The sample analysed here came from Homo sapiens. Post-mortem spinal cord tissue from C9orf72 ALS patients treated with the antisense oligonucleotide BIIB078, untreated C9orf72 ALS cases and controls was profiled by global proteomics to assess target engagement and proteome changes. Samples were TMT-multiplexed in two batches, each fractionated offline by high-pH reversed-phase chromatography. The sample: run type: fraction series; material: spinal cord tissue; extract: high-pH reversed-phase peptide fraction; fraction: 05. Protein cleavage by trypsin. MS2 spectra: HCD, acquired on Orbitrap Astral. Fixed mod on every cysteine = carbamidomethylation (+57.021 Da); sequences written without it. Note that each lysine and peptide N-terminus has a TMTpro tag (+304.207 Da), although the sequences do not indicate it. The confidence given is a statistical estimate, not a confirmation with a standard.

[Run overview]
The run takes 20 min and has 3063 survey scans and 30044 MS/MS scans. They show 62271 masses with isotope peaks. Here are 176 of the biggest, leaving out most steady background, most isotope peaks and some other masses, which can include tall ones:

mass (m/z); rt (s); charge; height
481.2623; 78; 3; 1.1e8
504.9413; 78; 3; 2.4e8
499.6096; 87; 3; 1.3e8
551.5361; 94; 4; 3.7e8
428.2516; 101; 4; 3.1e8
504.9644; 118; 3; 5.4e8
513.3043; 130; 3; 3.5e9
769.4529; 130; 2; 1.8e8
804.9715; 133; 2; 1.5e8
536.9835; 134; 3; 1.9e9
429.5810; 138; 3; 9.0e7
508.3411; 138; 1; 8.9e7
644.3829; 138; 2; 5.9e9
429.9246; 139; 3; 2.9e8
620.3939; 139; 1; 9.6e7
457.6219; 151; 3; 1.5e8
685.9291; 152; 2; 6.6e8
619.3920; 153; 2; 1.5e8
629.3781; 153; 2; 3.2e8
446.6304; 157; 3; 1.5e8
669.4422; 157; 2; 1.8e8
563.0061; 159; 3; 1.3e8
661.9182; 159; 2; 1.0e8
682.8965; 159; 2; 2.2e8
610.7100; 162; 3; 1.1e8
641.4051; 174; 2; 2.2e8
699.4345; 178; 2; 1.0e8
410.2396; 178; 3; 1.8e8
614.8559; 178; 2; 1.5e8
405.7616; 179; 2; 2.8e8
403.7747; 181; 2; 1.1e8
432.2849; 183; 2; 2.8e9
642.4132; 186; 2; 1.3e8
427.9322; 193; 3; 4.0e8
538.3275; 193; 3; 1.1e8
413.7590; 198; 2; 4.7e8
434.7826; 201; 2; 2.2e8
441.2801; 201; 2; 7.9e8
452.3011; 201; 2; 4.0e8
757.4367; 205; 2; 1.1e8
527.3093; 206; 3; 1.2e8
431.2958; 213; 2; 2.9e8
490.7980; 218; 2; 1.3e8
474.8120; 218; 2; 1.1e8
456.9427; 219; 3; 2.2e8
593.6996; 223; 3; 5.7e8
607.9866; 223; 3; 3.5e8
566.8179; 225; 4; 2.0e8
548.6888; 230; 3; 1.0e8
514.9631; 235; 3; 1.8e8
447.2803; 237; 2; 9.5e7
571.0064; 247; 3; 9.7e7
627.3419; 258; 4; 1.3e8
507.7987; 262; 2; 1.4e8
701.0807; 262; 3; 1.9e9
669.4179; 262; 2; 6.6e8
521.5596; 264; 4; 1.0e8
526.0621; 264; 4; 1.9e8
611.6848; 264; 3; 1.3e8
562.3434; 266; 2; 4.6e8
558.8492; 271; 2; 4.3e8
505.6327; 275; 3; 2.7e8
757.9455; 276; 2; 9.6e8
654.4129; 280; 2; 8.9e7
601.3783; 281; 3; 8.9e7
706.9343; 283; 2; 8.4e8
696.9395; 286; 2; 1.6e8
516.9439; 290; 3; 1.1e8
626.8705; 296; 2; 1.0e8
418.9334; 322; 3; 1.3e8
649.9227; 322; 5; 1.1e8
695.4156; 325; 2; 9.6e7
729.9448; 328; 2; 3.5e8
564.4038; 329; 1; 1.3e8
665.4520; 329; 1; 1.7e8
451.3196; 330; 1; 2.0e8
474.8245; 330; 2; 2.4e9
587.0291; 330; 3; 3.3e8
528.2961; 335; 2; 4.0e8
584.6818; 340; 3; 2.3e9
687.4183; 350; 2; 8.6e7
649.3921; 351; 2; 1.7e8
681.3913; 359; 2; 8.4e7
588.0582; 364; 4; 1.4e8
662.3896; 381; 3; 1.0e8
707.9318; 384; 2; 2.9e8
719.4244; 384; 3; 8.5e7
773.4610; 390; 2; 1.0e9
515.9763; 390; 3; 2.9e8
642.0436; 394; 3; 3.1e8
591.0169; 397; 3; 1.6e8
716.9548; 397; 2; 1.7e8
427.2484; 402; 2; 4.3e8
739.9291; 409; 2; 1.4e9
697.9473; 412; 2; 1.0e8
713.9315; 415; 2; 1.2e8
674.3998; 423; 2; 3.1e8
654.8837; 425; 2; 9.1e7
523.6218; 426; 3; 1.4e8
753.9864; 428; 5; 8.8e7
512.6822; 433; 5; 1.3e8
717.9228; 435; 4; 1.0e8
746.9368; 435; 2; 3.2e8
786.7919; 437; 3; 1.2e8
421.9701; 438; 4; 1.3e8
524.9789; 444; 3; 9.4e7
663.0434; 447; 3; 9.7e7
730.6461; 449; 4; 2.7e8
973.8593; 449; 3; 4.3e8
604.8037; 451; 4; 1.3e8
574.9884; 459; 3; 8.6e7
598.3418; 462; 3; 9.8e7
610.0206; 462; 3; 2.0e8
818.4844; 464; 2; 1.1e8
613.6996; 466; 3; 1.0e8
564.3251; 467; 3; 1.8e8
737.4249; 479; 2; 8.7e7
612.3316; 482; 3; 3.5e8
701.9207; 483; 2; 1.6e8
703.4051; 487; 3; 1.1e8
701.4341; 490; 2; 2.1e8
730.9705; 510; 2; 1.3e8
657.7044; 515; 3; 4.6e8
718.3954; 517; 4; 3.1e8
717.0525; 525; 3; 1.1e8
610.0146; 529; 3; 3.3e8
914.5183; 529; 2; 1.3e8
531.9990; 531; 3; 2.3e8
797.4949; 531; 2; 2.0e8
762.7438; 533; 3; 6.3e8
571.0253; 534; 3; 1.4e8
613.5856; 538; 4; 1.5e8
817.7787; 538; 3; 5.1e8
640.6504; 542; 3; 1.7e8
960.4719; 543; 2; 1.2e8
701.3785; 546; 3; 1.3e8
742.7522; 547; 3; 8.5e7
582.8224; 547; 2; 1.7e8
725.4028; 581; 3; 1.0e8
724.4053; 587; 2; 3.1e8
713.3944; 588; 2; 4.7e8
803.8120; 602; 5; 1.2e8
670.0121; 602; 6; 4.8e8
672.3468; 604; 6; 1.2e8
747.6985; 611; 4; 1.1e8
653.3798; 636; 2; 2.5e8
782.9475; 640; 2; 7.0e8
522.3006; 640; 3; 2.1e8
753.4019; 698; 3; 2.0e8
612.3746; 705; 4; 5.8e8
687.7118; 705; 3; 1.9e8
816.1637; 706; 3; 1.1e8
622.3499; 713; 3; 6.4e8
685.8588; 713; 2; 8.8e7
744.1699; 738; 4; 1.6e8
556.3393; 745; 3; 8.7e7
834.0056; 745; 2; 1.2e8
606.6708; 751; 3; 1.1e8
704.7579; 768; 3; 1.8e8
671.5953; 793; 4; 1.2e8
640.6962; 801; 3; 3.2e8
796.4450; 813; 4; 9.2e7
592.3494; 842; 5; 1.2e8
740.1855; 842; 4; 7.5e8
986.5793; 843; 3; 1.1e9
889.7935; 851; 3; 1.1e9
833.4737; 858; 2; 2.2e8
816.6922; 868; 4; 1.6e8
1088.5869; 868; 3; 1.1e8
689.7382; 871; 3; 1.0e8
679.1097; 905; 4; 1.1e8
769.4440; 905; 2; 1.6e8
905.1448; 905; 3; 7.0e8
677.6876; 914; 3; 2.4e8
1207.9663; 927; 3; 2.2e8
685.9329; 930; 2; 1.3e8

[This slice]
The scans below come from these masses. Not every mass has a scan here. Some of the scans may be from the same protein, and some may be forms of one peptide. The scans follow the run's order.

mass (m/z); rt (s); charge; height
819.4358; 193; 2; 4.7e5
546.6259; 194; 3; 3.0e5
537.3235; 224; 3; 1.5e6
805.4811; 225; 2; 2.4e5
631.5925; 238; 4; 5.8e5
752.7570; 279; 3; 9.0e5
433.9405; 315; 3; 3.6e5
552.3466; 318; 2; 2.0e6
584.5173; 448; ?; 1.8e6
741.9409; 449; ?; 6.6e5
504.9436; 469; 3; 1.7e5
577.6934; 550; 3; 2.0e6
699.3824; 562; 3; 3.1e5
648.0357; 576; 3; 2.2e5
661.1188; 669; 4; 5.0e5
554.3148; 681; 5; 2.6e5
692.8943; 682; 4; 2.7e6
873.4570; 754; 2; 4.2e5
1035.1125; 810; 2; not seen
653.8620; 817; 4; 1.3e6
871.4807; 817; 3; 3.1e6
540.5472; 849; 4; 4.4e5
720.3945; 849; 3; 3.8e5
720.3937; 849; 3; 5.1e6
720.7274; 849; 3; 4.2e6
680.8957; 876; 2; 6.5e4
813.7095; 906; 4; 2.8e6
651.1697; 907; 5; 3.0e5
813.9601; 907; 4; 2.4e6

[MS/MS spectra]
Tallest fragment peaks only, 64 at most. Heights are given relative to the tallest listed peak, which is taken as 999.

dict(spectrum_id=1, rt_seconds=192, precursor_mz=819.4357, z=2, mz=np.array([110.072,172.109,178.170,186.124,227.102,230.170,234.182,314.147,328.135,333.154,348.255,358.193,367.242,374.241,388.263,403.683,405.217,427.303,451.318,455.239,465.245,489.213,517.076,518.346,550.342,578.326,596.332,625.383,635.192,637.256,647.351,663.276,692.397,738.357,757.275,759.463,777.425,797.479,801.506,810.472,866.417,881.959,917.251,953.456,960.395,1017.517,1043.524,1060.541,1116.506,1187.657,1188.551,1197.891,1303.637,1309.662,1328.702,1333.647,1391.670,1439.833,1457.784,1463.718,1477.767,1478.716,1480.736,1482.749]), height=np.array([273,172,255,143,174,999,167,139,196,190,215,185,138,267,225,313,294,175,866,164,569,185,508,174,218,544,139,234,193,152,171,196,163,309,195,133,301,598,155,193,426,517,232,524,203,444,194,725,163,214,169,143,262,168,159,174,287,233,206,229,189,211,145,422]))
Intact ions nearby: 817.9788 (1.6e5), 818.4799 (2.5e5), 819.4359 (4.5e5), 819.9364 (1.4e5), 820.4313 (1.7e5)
Match: CLCQSYAK
Probability correct: 99%
Peak labels: 451.318 (y1), 1060.541 (y6), 465.245 (b1), 578.326 (b2), 738.357 (b3), 866.417 (b4), 953.456 (b5), 1116.506 (b6), 1043.524 (y6-NH3), 550.342 (a2), 489.213 (int. LCQS)

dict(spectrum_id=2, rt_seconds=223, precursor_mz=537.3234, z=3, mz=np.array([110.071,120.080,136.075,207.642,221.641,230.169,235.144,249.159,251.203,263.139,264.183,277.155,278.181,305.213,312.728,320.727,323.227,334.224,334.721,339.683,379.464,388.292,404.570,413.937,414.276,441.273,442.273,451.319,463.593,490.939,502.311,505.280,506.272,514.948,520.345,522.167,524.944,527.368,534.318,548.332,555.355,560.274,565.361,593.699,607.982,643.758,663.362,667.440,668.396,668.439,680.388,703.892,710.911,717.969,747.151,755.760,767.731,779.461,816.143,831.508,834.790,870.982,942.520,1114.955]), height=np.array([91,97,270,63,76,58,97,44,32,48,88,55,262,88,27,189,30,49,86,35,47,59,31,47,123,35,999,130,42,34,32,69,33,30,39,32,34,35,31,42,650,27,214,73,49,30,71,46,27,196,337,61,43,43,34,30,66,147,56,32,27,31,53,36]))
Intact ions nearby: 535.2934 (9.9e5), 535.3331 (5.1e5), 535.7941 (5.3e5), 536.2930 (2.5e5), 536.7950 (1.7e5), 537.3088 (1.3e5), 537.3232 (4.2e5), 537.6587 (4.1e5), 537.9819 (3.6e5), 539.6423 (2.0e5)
Match: HIIYVDNK
Probability correct: 99%
Peak labels: 451.319 (y1), 565.361 (y2), 680.388 (y3), 779.461 (y4), 942.520 (y5), 442.273 (b1), 221.641 (b1++), 555.355 (b2), 278.181 (b2++), 668.439 (b3), 334.721 (b3++), 831.508 (b4), 548.332 (y2-NH3), 663.362 (y3-NH3), 414.276 (a1), 527.368 (a2), 235.144 (int. YV-CO), 249.159 (int. IY-CO), 263.139 (int. YV), 277.155 (int. IY), 110.071 (immonium H), 136.075 (immonium Y), 305.213 (intact tag)

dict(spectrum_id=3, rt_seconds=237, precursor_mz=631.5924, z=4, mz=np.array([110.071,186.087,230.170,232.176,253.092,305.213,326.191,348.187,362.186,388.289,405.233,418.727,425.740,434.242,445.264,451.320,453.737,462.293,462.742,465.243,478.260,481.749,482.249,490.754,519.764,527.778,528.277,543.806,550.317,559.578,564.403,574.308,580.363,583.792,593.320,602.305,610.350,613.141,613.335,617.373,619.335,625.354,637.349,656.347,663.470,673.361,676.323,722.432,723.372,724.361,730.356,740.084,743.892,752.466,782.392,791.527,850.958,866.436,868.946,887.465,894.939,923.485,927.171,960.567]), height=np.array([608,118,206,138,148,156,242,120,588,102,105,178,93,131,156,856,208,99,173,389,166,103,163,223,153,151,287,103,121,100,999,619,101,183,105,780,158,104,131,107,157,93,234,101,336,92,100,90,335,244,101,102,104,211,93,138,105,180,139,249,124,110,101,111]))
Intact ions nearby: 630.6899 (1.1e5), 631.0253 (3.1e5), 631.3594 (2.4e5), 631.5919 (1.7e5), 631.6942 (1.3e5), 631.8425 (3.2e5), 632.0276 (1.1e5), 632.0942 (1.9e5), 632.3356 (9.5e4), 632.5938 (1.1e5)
Match: SGTSIPLHDHPGMHGMLK
Probability correct: 99%
Peak labels: 451.320 (y1), 564.403 (y2), 752.466 (y4), 445.264 (y5++), 656.347 (y9++), 782.392 (y11++), 887.465 (y13++), 550.317 (b3), 637.349 (b4), 960.567 (b7), 619.335 (b4-H2O), 110.071 (immonium H), 305.213 (intact tag)

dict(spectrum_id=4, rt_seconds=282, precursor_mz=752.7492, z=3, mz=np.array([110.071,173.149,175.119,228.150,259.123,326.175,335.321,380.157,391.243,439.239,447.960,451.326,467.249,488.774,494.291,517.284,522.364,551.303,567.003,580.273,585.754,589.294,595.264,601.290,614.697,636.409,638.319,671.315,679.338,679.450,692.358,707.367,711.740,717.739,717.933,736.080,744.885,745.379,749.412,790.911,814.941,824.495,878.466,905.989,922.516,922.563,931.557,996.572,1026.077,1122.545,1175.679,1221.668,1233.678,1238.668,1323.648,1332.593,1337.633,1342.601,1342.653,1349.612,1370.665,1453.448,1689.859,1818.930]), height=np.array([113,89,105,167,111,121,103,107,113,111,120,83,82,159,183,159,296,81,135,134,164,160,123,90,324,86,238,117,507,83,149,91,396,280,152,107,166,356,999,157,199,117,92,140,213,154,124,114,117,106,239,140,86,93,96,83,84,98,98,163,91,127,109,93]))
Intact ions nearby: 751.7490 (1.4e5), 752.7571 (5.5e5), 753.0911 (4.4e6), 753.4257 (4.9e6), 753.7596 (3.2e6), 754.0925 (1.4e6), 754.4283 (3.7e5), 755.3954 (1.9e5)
Match: unknown

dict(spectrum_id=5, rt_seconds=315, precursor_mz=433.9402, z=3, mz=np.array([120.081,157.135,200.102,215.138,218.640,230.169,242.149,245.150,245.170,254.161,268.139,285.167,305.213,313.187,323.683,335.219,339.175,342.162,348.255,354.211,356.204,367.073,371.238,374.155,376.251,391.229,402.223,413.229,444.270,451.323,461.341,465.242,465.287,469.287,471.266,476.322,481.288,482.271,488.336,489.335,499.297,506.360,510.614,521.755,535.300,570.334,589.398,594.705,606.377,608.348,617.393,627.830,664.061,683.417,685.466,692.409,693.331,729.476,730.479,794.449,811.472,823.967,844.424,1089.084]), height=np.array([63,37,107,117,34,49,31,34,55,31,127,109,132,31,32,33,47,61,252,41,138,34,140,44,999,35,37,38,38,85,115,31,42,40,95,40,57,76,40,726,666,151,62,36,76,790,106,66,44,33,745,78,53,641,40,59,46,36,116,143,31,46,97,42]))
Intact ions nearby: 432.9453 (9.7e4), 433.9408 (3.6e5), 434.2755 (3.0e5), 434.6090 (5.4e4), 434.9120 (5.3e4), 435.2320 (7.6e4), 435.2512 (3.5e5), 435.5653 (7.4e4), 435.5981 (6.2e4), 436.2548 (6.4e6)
Match: ALQLAQRPV
Probability correct: 99%
Peak labels: 215.138 (y2), 371.238 (y3), 499.297 (y4), 570.334 (y5), 683.417 (y6), 811.472 (y7), 376.251 (b1), 489.335 (b2), 617.393 (b3), 730.479 (b4), 354.211 (y3-NH3), 481.288 (y4-H2O), 482.271 (y4-NH3), 794.449 (y7-NH3), 348.255 (a1), 461.341 (a2), 589.398 (a3), 200.102 (int. AQ), 242.149 (int. LQ), 254.161 (int. RP), 285.167 (int. QR), 313.187 (int. QLA), 356.204 (int. AQR), 469.287 (int. LAQR), 305.213 (intact tag)

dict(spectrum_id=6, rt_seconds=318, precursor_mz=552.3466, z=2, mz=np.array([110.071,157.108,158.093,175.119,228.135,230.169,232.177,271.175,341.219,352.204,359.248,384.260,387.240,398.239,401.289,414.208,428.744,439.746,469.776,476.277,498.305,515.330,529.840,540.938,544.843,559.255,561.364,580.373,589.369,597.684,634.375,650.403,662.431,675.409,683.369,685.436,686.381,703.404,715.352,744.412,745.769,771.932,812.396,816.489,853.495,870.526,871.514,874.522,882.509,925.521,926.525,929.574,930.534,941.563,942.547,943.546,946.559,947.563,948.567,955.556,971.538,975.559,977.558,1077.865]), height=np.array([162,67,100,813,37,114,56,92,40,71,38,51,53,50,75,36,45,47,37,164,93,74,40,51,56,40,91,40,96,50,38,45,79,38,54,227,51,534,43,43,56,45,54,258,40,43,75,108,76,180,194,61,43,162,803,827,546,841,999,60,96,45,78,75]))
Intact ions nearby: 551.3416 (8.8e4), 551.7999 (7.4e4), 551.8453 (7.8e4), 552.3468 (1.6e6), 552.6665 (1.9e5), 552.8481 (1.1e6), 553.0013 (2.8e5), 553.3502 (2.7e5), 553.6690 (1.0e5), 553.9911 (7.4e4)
Match: NGLNLLR
Probability correct: 99%
Peak labels: 175.119 (y1), 401.289 (y3), 515.330 (y4), 685.436 (y6), 476.277 (b2), 589.369 (b3), 703.404 (b4), 816.489 (b5), 929.574 (b6), 157.108 (y1-H2O), 158.093 (y1-NH3), 271.175 (y2-NH3), 384.260 (y3-NH3), 498.305 (y4-NH3), 686.381 (b4-NH3), 561.364 (a3), 675.409 (a4), 341.219 (int. LNL), 398.239 (int. GLNL)

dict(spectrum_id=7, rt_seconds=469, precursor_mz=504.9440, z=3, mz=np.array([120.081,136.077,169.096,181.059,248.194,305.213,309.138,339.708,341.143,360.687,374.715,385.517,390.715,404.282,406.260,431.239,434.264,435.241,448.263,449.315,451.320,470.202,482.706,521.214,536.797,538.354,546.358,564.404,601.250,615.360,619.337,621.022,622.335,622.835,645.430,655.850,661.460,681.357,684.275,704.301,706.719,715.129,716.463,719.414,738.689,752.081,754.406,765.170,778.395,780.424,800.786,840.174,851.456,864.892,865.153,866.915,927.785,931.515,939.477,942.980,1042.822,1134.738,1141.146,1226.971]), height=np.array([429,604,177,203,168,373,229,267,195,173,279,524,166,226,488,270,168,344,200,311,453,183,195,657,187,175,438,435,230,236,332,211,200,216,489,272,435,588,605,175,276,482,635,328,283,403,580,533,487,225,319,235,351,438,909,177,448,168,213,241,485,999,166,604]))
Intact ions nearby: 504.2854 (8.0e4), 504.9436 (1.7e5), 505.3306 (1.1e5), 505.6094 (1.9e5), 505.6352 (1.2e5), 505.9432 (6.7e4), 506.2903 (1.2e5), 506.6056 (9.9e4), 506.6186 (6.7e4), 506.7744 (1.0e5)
Match: LGAVALYACDR
Probability correct: 99%
Peak labels: 521.214 (y4), 684.275 (y5), 546.358 (b3), 645.430 (b4), 716.463 (b5), 136.077 (immonium Y), 305.213 (intact tag)

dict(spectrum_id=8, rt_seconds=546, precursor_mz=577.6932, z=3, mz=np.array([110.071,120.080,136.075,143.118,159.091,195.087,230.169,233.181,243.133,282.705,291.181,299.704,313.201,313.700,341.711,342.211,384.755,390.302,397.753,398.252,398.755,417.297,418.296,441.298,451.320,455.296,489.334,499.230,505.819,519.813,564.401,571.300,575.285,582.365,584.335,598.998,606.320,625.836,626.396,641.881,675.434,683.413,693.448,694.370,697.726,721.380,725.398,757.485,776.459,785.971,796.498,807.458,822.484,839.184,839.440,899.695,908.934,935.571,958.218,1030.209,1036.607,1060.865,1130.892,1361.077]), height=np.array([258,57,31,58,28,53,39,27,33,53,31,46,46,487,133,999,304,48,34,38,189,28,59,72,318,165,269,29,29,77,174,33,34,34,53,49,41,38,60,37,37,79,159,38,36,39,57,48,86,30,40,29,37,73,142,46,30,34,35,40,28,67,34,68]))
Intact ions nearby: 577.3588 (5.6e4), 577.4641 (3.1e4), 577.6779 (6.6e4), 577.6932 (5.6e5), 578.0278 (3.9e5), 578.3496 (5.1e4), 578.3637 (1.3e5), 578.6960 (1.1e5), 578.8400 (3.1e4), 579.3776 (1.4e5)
Match: LAHGLLEELK
Probability correct: 99%
Peak labels: 451.320 (y1), 564.401 (y2), 282.705 (y2++), 693.448 (y3), 822.484 (y4), 935.571 (y5), 418.296 (b1), 489.334 (b2), 626.396 (b3), 313.700 (b3++), 683.413 (b4), 342.211 (b4++), 796.498 (b5), 398.755 (b5++), 455.296 (b6++), 519.813 (b7++), 584.335 (b8++), 675.434 (y3-H2O), 390.302 (a1), 195.087 (int. HG), 243.133 (int. LE), 110.071 (immonium H)

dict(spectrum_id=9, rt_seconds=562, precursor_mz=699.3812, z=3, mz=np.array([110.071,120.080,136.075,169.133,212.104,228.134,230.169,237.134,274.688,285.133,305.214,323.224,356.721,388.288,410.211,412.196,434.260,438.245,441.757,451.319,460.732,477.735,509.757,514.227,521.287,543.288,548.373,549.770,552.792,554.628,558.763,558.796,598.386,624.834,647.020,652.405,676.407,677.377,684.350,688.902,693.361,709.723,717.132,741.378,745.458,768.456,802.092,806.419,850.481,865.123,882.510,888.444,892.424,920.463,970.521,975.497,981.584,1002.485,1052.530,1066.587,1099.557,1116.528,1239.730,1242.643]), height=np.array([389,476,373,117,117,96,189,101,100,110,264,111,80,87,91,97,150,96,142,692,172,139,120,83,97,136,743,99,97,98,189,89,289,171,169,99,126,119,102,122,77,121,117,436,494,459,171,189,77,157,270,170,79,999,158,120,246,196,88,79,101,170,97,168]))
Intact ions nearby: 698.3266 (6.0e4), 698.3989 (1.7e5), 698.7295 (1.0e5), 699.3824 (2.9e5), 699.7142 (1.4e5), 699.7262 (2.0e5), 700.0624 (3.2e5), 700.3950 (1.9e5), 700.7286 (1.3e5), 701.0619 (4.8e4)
Match: ESYGFNNIVGYPK
Probability correct: 99%
Peak labels: 451.319 (y1), 548.373 (y2), 274.688 (y2++), 768.456 (y4), 434.260 (b1), 521.287 (b2), 684.350 (b3), 741.378 (b4), 888.444 (b5), 1002.485 (b6), 1116.528 (b7), 120.080 (immonium F), 136.075 (immonium Y), 305.214 (intact tag)

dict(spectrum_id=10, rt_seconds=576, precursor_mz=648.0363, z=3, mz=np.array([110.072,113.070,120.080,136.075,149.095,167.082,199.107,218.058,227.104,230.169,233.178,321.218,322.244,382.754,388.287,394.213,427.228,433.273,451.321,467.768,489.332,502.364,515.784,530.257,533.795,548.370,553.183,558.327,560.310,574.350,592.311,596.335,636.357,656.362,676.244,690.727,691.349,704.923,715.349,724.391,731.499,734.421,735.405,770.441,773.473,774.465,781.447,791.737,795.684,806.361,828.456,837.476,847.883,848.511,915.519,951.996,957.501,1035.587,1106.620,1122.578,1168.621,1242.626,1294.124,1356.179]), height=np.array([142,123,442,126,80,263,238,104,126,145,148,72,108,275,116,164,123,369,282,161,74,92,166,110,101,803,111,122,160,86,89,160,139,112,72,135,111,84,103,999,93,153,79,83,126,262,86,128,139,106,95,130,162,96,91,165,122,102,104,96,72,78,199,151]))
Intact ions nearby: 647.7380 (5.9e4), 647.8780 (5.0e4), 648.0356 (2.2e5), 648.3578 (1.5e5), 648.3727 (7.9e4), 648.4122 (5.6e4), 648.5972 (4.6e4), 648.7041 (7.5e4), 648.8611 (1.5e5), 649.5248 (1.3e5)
Match: QYQLPSFPEPK
Probability correct: 99%
Peak labels: 451.321 (y1), 548.370 (y2), 774.465 (y4), 433.273 (b1), 596.335 (b2), 724.391 (b3), 837.476 (b4), 1168.621 (b7), 120.080 (immonium F), 136.075 (immonium Y)

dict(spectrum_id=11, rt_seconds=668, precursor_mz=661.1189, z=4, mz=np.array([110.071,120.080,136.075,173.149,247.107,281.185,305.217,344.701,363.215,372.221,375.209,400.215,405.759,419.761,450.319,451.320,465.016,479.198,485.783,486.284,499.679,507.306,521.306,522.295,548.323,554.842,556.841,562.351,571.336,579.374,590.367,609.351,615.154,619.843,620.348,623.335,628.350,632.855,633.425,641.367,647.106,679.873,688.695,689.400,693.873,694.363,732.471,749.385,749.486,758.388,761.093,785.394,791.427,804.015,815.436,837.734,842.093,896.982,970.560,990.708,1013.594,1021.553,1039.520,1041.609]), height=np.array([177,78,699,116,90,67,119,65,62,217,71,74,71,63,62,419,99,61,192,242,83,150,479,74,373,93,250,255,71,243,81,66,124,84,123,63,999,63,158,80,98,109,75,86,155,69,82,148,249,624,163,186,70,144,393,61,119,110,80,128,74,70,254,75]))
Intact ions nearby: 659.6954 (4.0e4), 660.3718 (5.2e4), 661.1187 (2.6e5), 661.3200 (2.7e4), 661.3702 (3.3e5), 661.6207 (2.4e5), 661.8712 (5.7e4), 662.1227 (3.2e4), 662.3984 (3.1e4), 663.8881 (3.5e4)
Match: SLHTLNAVDMELYTGLQK
Probability correct: 99%
Peak labels: 451.320 (y1), 579.374 (y2), 749.486 (y4), 1013.594 (y6), 507.306 (y6++), 372.221 (b4++), 970.560 (b6), 485.783 (b6++), 1041.609 (b7), 521.306 (b7++), 628.350 (b9++), 693.873 (b10++), 758.388 (b11++), 562.351 (y2-NH3), 732.471 (y4-NH3), 554.842 (y7-H2O++), 363.215 (b4-H2O++), 419.761 (b5-H2O++), 619.843 (b9-NH3++), 749.385 (b11-H2O++), 110.071 (immonium H), 136.075 (immonium Y), 305.217 (intact tag), 620.348 (b9-NH3++ isotope)

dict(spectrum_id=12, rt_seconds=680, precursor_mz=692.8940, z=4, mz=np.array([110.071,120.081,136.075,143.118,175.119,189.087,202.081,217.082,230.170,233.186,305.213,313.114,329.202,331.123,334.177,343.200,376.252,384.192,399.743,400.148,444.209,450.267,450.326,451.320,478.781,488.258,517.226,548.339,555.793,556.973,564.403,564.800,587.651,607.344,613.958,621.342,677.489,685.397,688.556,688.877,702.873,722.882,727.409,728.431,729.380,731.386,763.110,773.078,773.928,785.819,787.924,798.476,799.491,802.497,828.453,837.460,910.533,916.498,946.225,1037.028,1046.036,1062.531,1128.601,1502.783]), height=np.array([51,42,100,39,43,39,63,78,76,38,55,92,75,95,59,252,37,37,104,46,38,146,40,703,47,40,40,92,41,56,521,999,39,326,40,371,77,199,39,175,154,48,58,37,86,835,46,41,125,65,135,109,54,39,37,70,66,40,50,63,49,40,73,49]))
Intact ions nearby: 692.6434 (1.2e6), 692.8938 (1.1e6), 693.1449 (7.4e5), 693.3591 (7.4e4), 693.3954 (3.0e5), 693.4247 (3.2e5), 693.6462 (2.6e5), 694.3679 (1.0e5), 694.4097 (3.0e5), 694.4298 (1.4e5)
Match: VGSHITGGDIYGIVSENSLIK isolated at M+1
Probability correct: 99%
Peak labels: 451.320 (y1), 564.403 (y2), 677.489 (y3), 548.339 (b3), 685.397 (b4), 343.200 (b4++), 798.476 (b5), 399.743 (b5++), 450.267 (b6++), 478.781 (b7++), 1128.601 (b9), 564.800 (b9++), 621.342 (b10++), 702.873 (b11++), 731.386 (b12++), 787.924 (b13++), 837.460 (b14++), 1046.036 (b18++), 555.793 (b9-H2O++), 828.453 (b14-H2O++), 1037.028 (b18-H2O++), 189.087 (int. SE-CO), 202.081 (int. NS), 217.082 (int. SE), 313.114 (int. SEN-H2O), 331.123 (int. SEN), 334.177 (int. IYG), 444.209 (int. ENSL), 110.071 (immonium H), 136.075 (immonium Y), 305.213 (intact tag)

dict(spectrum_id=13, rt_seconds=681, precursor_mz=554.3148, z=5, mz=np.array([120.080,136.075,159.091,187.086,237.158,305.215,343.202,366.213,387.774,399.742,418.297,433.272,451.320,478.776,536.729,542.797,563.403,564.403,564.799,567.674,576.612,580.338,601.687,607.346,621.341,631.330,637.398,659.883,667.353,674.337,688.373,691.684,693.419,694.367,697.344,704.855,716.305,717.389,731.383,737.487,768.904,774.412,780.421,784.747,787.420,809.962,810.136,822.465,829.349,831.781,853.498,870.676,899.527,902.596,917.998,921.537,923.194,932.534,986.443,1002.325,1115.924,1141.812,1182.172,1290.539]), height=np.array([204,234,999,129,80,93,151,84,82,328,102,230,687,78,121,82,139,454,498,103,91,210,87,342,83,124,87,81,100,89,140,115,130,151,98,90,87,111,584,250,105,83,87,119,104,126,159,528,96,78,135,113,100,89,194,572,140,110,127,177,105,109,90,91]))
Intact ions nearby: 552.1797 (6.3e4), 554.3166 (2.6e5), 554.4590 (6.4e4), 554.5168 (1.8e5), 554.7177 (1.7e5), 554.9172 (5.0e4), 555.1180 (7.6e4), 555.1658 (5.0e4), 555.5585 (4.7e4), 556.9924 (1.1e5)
Match: VGSHITGGDIYGIVSENSLIK
Probability correct: 90%
Peak labels: 451.320 (y1), 564.403 (y2), 343.202 (b4++), 399.742 (b5++), 899.527 (b6), 478.776 (b7++), 564.799 (b9++), 621.341 (b10++), 731.383 (b12++), 136.075 (immonium Y), 305.215 (intact tag)

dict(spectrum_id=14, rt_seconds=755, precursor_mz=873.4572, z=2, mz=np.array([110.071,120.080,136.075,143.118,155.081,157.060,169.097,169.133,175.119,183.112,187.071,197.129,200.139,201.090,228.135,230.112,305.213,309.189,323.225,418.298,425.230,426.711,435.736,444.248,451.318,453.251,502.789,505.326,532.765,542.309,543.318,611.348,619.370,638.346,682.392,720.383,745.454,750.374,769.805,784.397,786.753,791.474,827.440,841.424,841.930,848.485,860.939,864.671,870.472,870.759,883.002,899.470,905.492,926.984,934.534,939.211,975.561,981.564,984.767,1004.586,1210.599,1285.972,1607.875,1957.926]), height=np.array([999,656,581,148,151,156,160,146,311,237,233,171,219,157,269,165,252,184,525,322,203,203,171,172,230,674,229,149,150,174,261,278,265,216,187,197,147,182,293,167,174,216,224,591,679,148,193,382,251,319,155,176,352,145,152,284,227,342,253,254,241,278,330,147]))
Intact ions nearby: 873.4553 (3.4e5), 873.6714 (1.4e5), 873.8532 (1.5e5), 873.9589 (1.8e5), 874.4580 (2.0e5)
Match: LSNTQGVVSAFSTM
Probability correct: 50%
Lower-ranked matches: something else (50%)
Peak labels: 841.424 (y8), 418.298 (b1), 505.326 (b2), 619.370 (b3), 848.485 (b5), 905.492 (b6), 1004.586 (b7), 120.080 (immonium F), 305.213 (intact tag)

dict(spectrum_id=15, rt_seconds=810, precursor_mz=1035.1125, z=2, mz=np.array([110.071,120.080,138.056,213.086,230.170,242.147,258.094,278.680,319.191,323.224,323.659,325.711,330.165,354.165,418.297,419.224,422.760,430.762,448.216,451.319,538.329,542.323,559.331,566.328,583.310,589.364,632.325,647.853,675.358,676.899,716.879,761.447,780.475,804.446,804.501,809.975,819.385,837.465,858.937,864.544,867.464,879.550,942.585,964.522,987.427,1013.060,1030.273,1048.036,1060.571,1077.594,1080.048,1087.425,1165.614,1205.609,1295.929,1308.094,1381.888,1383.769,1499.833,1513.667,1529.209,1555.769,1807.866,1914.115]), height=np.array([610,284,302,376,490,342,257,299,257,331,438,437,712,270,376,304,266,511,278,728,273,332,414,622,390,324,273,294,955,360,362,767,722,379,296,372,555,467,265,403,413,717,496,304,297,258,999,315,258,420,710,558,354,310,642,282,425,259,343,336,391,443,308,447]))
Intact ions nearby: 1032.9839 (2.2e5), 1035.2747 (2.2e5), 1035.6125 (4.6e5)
Match: NFVDSPIIVDITK
Probability correct: 99%
Peak labels: 451.319 (y1), 780.475 (y4), 879.550 (y5), 566.328 (b2), 867.464 (b5), 964.522 (b6), 1077.594 (b7), 1060.571 (b7-NH3), 1499.833 (b11-H2O), 538.329 (a2), 120.080 (immonium F)

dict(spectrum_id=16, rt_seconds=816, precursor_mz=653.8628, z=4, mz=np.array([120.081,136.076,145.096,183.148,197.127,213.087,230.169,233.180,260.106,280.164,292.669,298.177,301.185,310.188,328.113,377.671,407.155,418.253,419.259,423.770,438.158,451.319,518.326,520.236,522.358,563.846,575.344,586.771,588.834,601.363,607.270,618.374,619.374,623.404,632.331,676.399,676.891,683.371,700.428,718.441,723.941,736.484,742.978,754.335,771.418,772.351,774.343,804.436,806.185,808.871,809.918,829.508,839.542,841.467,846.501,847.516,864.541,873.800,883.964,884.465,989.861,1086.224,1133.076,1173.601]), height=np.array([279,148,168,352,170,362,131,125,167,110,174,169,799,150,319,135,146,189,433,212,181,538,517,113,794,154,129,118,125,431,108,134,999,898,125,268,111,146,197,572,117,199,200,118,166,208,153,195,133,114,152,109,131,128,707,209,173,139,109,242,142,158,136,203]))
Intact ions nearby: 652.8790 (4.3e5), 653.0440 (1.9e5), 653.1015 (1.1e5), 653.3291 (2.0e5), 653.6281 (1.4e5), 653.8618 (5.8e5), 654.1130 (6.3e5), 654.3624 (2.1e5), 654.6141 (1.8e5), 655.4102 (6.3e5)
Match: NVTVQPDDPISFMQLTAK
Probability correct: 99%
Peak labels: 451.319 (y1), 522.358 (y2), 623.404 (y3), 736.484 (y4), 864.541 (y5), 883.964 (y13++), 419.259 (b1), 518.326 (b2), 619.374 (b3), 718.441 (b4), 846.501 (b5), 1173.601 (b8), 847.516 (y5-NH3), 423.770 (y5-H2O++), 601.363 (b3-H2O), 700.428 (b4-H2O), 213.087 (int. PD), 260.106 (int. MQ), 280.164 (int. PIS-H2O), 298.177 (int. PIS), 328.113 (int. PDD), 120.081 (immonium F)

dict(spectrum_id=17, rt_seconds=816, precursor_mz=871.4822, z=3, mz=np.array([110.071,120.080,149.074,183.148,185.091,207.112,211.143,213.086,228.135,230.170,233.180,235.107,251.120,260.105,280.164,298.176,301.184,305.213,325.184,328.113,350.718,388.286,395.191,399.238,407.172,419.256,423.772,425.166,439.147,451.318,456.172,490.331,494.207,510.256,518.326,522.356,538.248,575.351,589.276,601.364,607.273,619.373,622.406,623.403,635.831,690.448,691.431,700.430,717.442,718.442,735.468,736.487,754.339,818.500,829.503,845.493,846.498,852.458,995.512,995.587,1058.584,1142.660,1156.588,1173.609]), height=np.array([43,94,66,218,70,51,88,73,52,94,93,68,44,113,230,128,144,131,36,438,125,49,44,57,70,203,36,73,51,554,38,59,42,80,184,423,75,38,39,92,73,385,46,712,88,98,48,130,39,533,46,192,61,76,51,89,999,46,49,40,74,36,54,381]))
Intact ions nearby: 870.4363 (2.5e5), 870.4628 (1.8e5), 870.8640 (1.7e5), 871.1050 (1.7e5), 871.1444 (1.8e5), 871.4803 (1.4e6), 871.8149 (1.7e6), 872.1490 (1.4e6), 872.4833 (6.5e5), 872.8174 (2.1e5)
Same neutral mass as scan 16, in a different charge state and at about the same time. Shared peaks include that scan's b3, b4, b5, b8, y1, y2, y3 and y4.
Match: NVTVQPDDPISFMQLTAK
Probability correct: 99%
Peak labels: 451.318 (y1), 522.356 (y2), 623.403 (y3), 736.487 (y4), 995.587 (y6), 1142.660 (y7), 419.256 (b1), 518.326 (b2), 619.373 (b3), 718.442 (b4), 846.498 (b5), 1058.584 (b7), 1173.609 (b8), 423.772 (y5-H2O++), 601.364 (b3-H2O), 700.430 (b4-H2O), 1156.588 (b8-NH3), 490.331 (a2), 690.448 (a4), 818.500 (a5), 183.148 (int. PI-CO), 185.091 (int. PD-CO), 207.112 (int. SF-CO), 211.143 (int. PI), 213.086 (int. PD), 228.135 (int. VQ), 235.107 (int. SF), 260.105 (int. MQ), 280.164 (int. PIS-H2O), 298.176 (int. PIS), 328.113 (int. PDD), 407.172 (int. FMQ), 425.166 (int. PDDP), 456.172 (int. QPDD), 494.207 (int. SFMQ), 538.248 (int. PDDPI), 120.080 (immonium F), 305.213 (intact tag)

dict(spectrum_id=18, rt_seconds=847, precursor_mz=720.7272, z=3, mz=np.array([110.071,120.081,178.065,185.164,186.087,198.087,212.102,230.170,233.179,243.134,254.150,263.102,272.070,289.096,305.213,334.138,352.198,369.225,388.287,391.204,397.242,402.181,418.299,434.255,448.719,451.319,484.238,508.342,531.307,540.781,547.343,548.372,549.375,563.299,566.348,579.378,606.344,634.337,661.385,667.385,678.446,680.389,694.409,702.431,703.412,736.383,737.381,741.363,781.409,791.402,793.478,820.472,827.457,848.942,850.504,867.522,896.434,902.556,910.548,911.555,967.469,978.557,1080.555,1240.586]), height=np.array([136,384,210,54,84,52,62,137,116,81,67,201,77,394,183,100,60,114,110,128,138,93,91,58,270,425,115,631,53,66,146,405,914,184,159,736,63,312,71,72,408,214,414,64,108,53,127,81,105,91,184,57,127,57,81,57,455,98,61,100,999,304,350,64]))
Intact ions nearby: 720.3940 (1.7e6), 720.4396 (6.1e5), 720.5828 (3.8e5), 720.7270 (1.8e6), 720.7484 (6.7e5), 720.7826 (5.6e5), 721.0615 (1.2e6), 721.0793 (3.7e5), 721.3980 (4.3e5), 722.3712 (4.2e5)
Match: EEAFDAICQLVAGK isolated at M+1
Probability correct: 99%
Peak labels: 451.319 (y1), 508.342 (y2), 579.378 (y3), 678.446 (y4), 434.255 (b1), 563.299 (b2), 634.337 (b3), 781.409 (b4), 896.434 (b5), 967.469 (b6), 1080.555 (b7), 1240.586 (b8), 902.556 (y6-NH3), 606.344 (a3), 263.102 (int. FD), 289.096 (int. CQ), 334.138 (int. AFD), 402.181 (int. ICQ), 120.081 (immonium F), 305.213 (intact tag)

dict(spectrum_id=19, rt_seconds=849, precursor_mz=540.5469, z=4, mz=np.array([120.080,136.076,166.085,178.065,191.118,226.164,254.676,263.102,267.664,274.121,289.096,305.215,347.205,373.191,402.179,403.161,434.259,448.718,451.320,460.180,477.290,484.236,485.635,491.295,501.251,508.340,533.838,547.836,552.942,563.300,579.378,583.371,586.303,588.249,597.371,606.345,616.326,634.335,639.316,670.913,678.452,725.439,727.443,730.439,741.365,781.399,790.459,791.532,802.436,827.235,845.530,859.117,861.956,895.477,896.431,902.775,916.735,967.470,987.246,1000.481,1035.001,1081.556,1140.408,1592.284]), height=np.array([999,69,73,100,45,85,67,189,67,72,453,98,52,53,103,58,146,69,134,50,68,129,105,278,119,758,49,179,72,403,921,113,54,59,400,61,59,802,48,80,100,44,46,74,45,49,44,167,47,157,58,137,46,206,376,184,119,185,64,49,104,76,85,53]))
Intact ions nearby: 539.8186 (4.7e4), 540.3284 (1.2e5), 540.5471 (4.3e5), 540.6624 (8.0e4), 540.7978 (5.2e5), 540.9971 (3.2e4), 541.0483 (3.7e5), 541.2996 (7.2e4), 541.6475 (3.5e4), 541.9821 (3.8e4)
Match: EEAFDAICQLVAGK
Probability correct: 99%
Peak labels: 451.320 (y1), 226.164 (y1++), 508.340 (y2), 254.676 (y2++), 579.378 (y3), 678.452 (y4), 791.532 (y5), 434.259 (b1), 563.300 (b2), 634.335 (b3), 781.399 (b4), 896.431 (b5), 967.470 (b6), 616.326 (b3-H2O), 606.345 (a3), 263.102 (int. FD), 274.121 (int. IC), 289.096 (int. CQ), 402.179 (int. ICQ), 501.251 (int. CQLV), 120.080 (immonium F), 305.215 (intact tag)

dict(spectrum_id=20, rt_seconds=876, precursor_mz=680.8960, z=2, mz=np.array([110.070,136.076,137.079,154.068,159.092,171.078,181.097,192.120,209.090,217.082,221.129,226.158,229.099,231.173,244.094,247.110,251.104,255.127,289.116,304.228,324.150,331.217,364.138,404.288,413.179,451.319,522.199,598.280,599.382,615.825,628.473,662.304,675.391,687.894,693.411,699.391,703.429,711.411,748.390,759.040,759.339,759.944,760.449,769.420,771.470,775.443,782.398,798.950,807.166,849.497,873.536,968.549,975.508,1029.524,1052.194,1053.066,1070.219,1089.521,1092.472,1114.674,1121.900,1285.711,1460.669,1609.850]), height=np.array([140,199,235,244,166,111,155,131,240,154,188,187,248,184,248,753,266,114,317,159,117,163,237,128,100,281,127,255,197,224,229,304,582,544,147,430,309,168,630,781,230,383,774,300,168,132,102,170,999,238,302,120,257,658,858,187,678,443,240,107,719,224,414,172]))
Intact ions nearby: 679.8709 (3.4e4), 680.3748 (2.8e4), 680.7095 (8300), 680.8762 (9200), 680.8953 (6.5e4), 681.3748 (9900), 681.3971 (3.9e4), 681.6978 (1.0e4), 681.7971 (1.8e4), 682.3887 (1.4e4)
Match: VLENILQPM
Probability correct: 65%
Lower-ranked matches: something else (35%)
Peak labels: 247.110 (y2), 760.449 (b4), 873.536 (b5), 1114.674 (b7), 229.099 (y2-H2O)

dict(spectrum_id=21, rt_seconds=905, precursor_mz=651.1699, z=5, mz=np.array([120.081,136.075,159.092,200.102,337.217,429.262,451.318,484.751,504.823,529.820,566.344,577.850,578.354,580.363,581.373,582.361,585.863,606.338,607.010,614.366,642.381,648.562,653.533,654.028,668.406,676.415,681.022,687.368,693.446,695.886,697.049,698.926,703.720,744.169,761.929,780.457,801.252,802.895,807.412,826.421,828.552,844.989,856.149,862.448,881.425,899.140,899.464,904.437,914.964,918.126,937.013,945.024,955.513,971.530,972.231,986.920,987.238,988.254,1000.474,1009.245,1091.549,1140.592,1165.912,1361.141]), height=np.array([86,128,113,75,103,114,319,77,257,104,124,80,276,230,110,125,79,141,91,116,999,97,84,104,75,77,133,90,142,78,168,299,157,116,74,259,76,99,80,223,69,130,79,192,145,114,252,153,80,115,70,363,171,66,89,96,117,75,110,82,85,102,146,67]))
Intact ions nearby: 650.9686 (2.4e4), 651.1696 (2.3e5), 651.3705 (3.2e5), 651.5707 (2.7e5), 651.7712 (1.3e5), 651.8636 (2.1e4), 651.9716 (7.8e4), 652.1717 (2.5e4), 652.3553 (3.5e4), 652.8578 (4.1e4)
Match: KAEAFQLYQEAAQLDMLLEK
Probability correct: 90%
Peak labels: 451.318 (y1), 580.363 (y2), 693.446 (y3), 504.823 (b4++), 578.354 (b5++), 642.381 (b6++), 698.926 (b7++), 780.457 (b8++), 676.415 (y3-NH3), 971.530 (b12-NH3++), 120.081 (immonium F), 136.075 (immonium Y)

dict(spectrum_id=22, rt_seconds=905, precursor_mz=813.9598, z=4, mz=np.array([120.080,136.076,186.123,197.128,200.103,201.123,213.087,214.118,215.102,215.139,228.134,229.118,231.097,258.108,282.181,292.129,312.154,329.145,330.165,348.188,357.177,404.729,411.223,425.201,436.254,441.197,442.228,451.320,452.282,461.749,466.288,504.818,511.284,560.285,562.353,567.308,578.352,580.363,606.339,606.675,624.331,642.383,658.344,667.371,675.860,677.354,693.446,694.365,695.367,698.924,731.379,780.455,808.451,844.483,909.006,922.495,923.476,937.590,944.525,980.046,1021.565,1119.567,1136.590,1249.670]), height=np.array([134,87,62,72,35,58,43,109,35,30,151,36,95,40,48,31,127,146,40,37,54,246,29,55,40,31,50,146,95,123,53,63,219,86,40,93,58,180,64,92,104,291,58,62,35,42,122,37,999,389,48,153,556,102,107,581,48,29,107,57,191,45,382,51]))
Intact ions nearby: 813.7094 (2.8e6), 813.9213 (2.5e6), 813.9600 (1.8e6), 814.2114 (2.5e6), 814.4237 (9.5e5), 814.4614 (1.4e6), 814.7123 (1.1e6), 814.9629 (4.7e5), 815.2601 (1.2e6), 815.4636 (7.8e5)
Match: KAEAFQLYQEAAQLDMLLEK isolated at M+1
Probability correct: 99%
Peak labels: 451.320 (y1), 580.363 (y2), 693.446 (y3), 937.590 (b3), 504.818 (b4++), 578.352 (b5++), 642.383 (b6++), 698.924 (b7++), 780.455 (b8++), 844.483 (b9++), 909.006 (b10++), 944.525 (b11++), 980.046 (b12++), 562.353 (y2-H2O), 329.145 (int. QEA), 357.177 (int. QLD), 120.080 (immonium F), 136.076 (immonium Y)

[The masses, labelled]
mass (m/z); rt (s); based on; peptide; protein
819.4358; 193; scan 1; CLCQSYAK; GOT2
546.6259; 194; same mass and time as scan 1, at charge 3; CLCQSYAK; GOT2
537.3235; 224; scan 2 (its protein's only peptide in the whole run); HIIYVDNK; ACSL4 (rests on one peptide)
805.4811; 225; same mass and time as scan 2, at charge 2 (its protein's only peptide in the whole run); HIIYVDNK; ACSL4 (rests on one peptide)
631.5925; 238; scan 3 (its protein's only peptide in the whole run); SGTSIPLHDHPGMHGMLK; ADO (rests on one peptide)
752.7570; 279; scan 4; unlabelled; -
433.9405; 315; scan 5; ALQLAQRPV; GBA1
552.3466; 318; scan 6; NGLNLLR; GCN1
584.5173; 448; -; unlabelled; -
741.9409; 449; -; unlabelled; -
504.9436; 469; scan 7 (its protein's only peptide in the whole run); LGAVALYACDR; SNED1 (rests on one peptide)
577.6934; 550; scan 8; LAHGLLEELK; GCN1
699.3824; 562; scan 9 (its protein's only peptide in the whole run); ESYGFNNIVGYPK; DMGDH (rests on one peptide)
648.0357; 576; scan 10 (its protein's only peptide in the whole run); QYQLPSFPEPK; SIGLEC10 (rests on one peptide)
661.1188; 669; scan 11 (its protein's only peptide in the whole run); SLHTLNAVDMELYTGLQK; NTRK3 (rests on one peptide)
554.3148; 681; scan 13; VGSHITGGDIYGIVSENSLIK; ATP6V1A
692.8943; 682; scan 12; VGSHITGGDIYGIVSENSLIK isolated at M+1; ATP6V1A
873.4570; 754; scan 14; LSNTQGVVSAFSTM (only a guess); ATP5PO, if the peptide is right
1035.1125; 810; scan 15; NFVDSPIIVDITK; GBA1
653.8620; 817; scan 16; NVTVQPDDPISFMQLTAK; COPB1
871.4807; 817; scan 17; NVTVQPDDPISFMQLTAK; COPB1
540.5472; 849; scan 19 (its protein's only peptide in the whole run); EEAFDAICQLVAGK; TPPP3 (rests on one peptide)
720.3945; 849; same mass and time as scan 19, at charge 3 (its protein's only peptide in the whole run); EEAFDAICQLVAGK; TPPP3 (rests on one peptide)
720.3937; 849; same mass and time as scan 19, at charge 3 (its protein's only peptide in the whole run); EEAFDAICQLVAGK; TPPP3 (rests on one peptide)
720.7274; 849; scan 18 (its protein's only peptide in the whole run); EEAFDAICQLVAGK isolated at M+1; TPPP3 (rests on one peptide)
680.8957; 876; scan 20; VLENILQPM (uncertain); MYO5A, if the peptide is right
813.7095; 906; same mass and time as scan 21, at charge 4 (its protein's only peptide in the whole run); KAEAFQLYQEAAQLDMLLEK; FLOT1 (rests on one peptide)
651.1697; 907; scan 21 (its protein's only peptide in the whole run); KAEAFQLYQEAAQLDMLLEK; FLOT1 (rests on one peptide)
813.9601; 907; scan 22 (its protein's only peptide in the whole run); KAEAFQLYQEAAQLDMLLEK isolated at M+1; FLOT1 (rests on one peptide)

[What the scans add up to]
- Scans 5 and 15: 2 peptides of Lysosomal acid glucosylceramidase (GBA1, P04062). These scans cover residues 203-211 and 435-447 of its 536 residues.
- Scans 6 and 8: 2 peptides of Stalled ribosome sensor GCN1 (GCN1, Q92616). These scans cover residues 600-609 and 1122-1128 of its 2671 residues.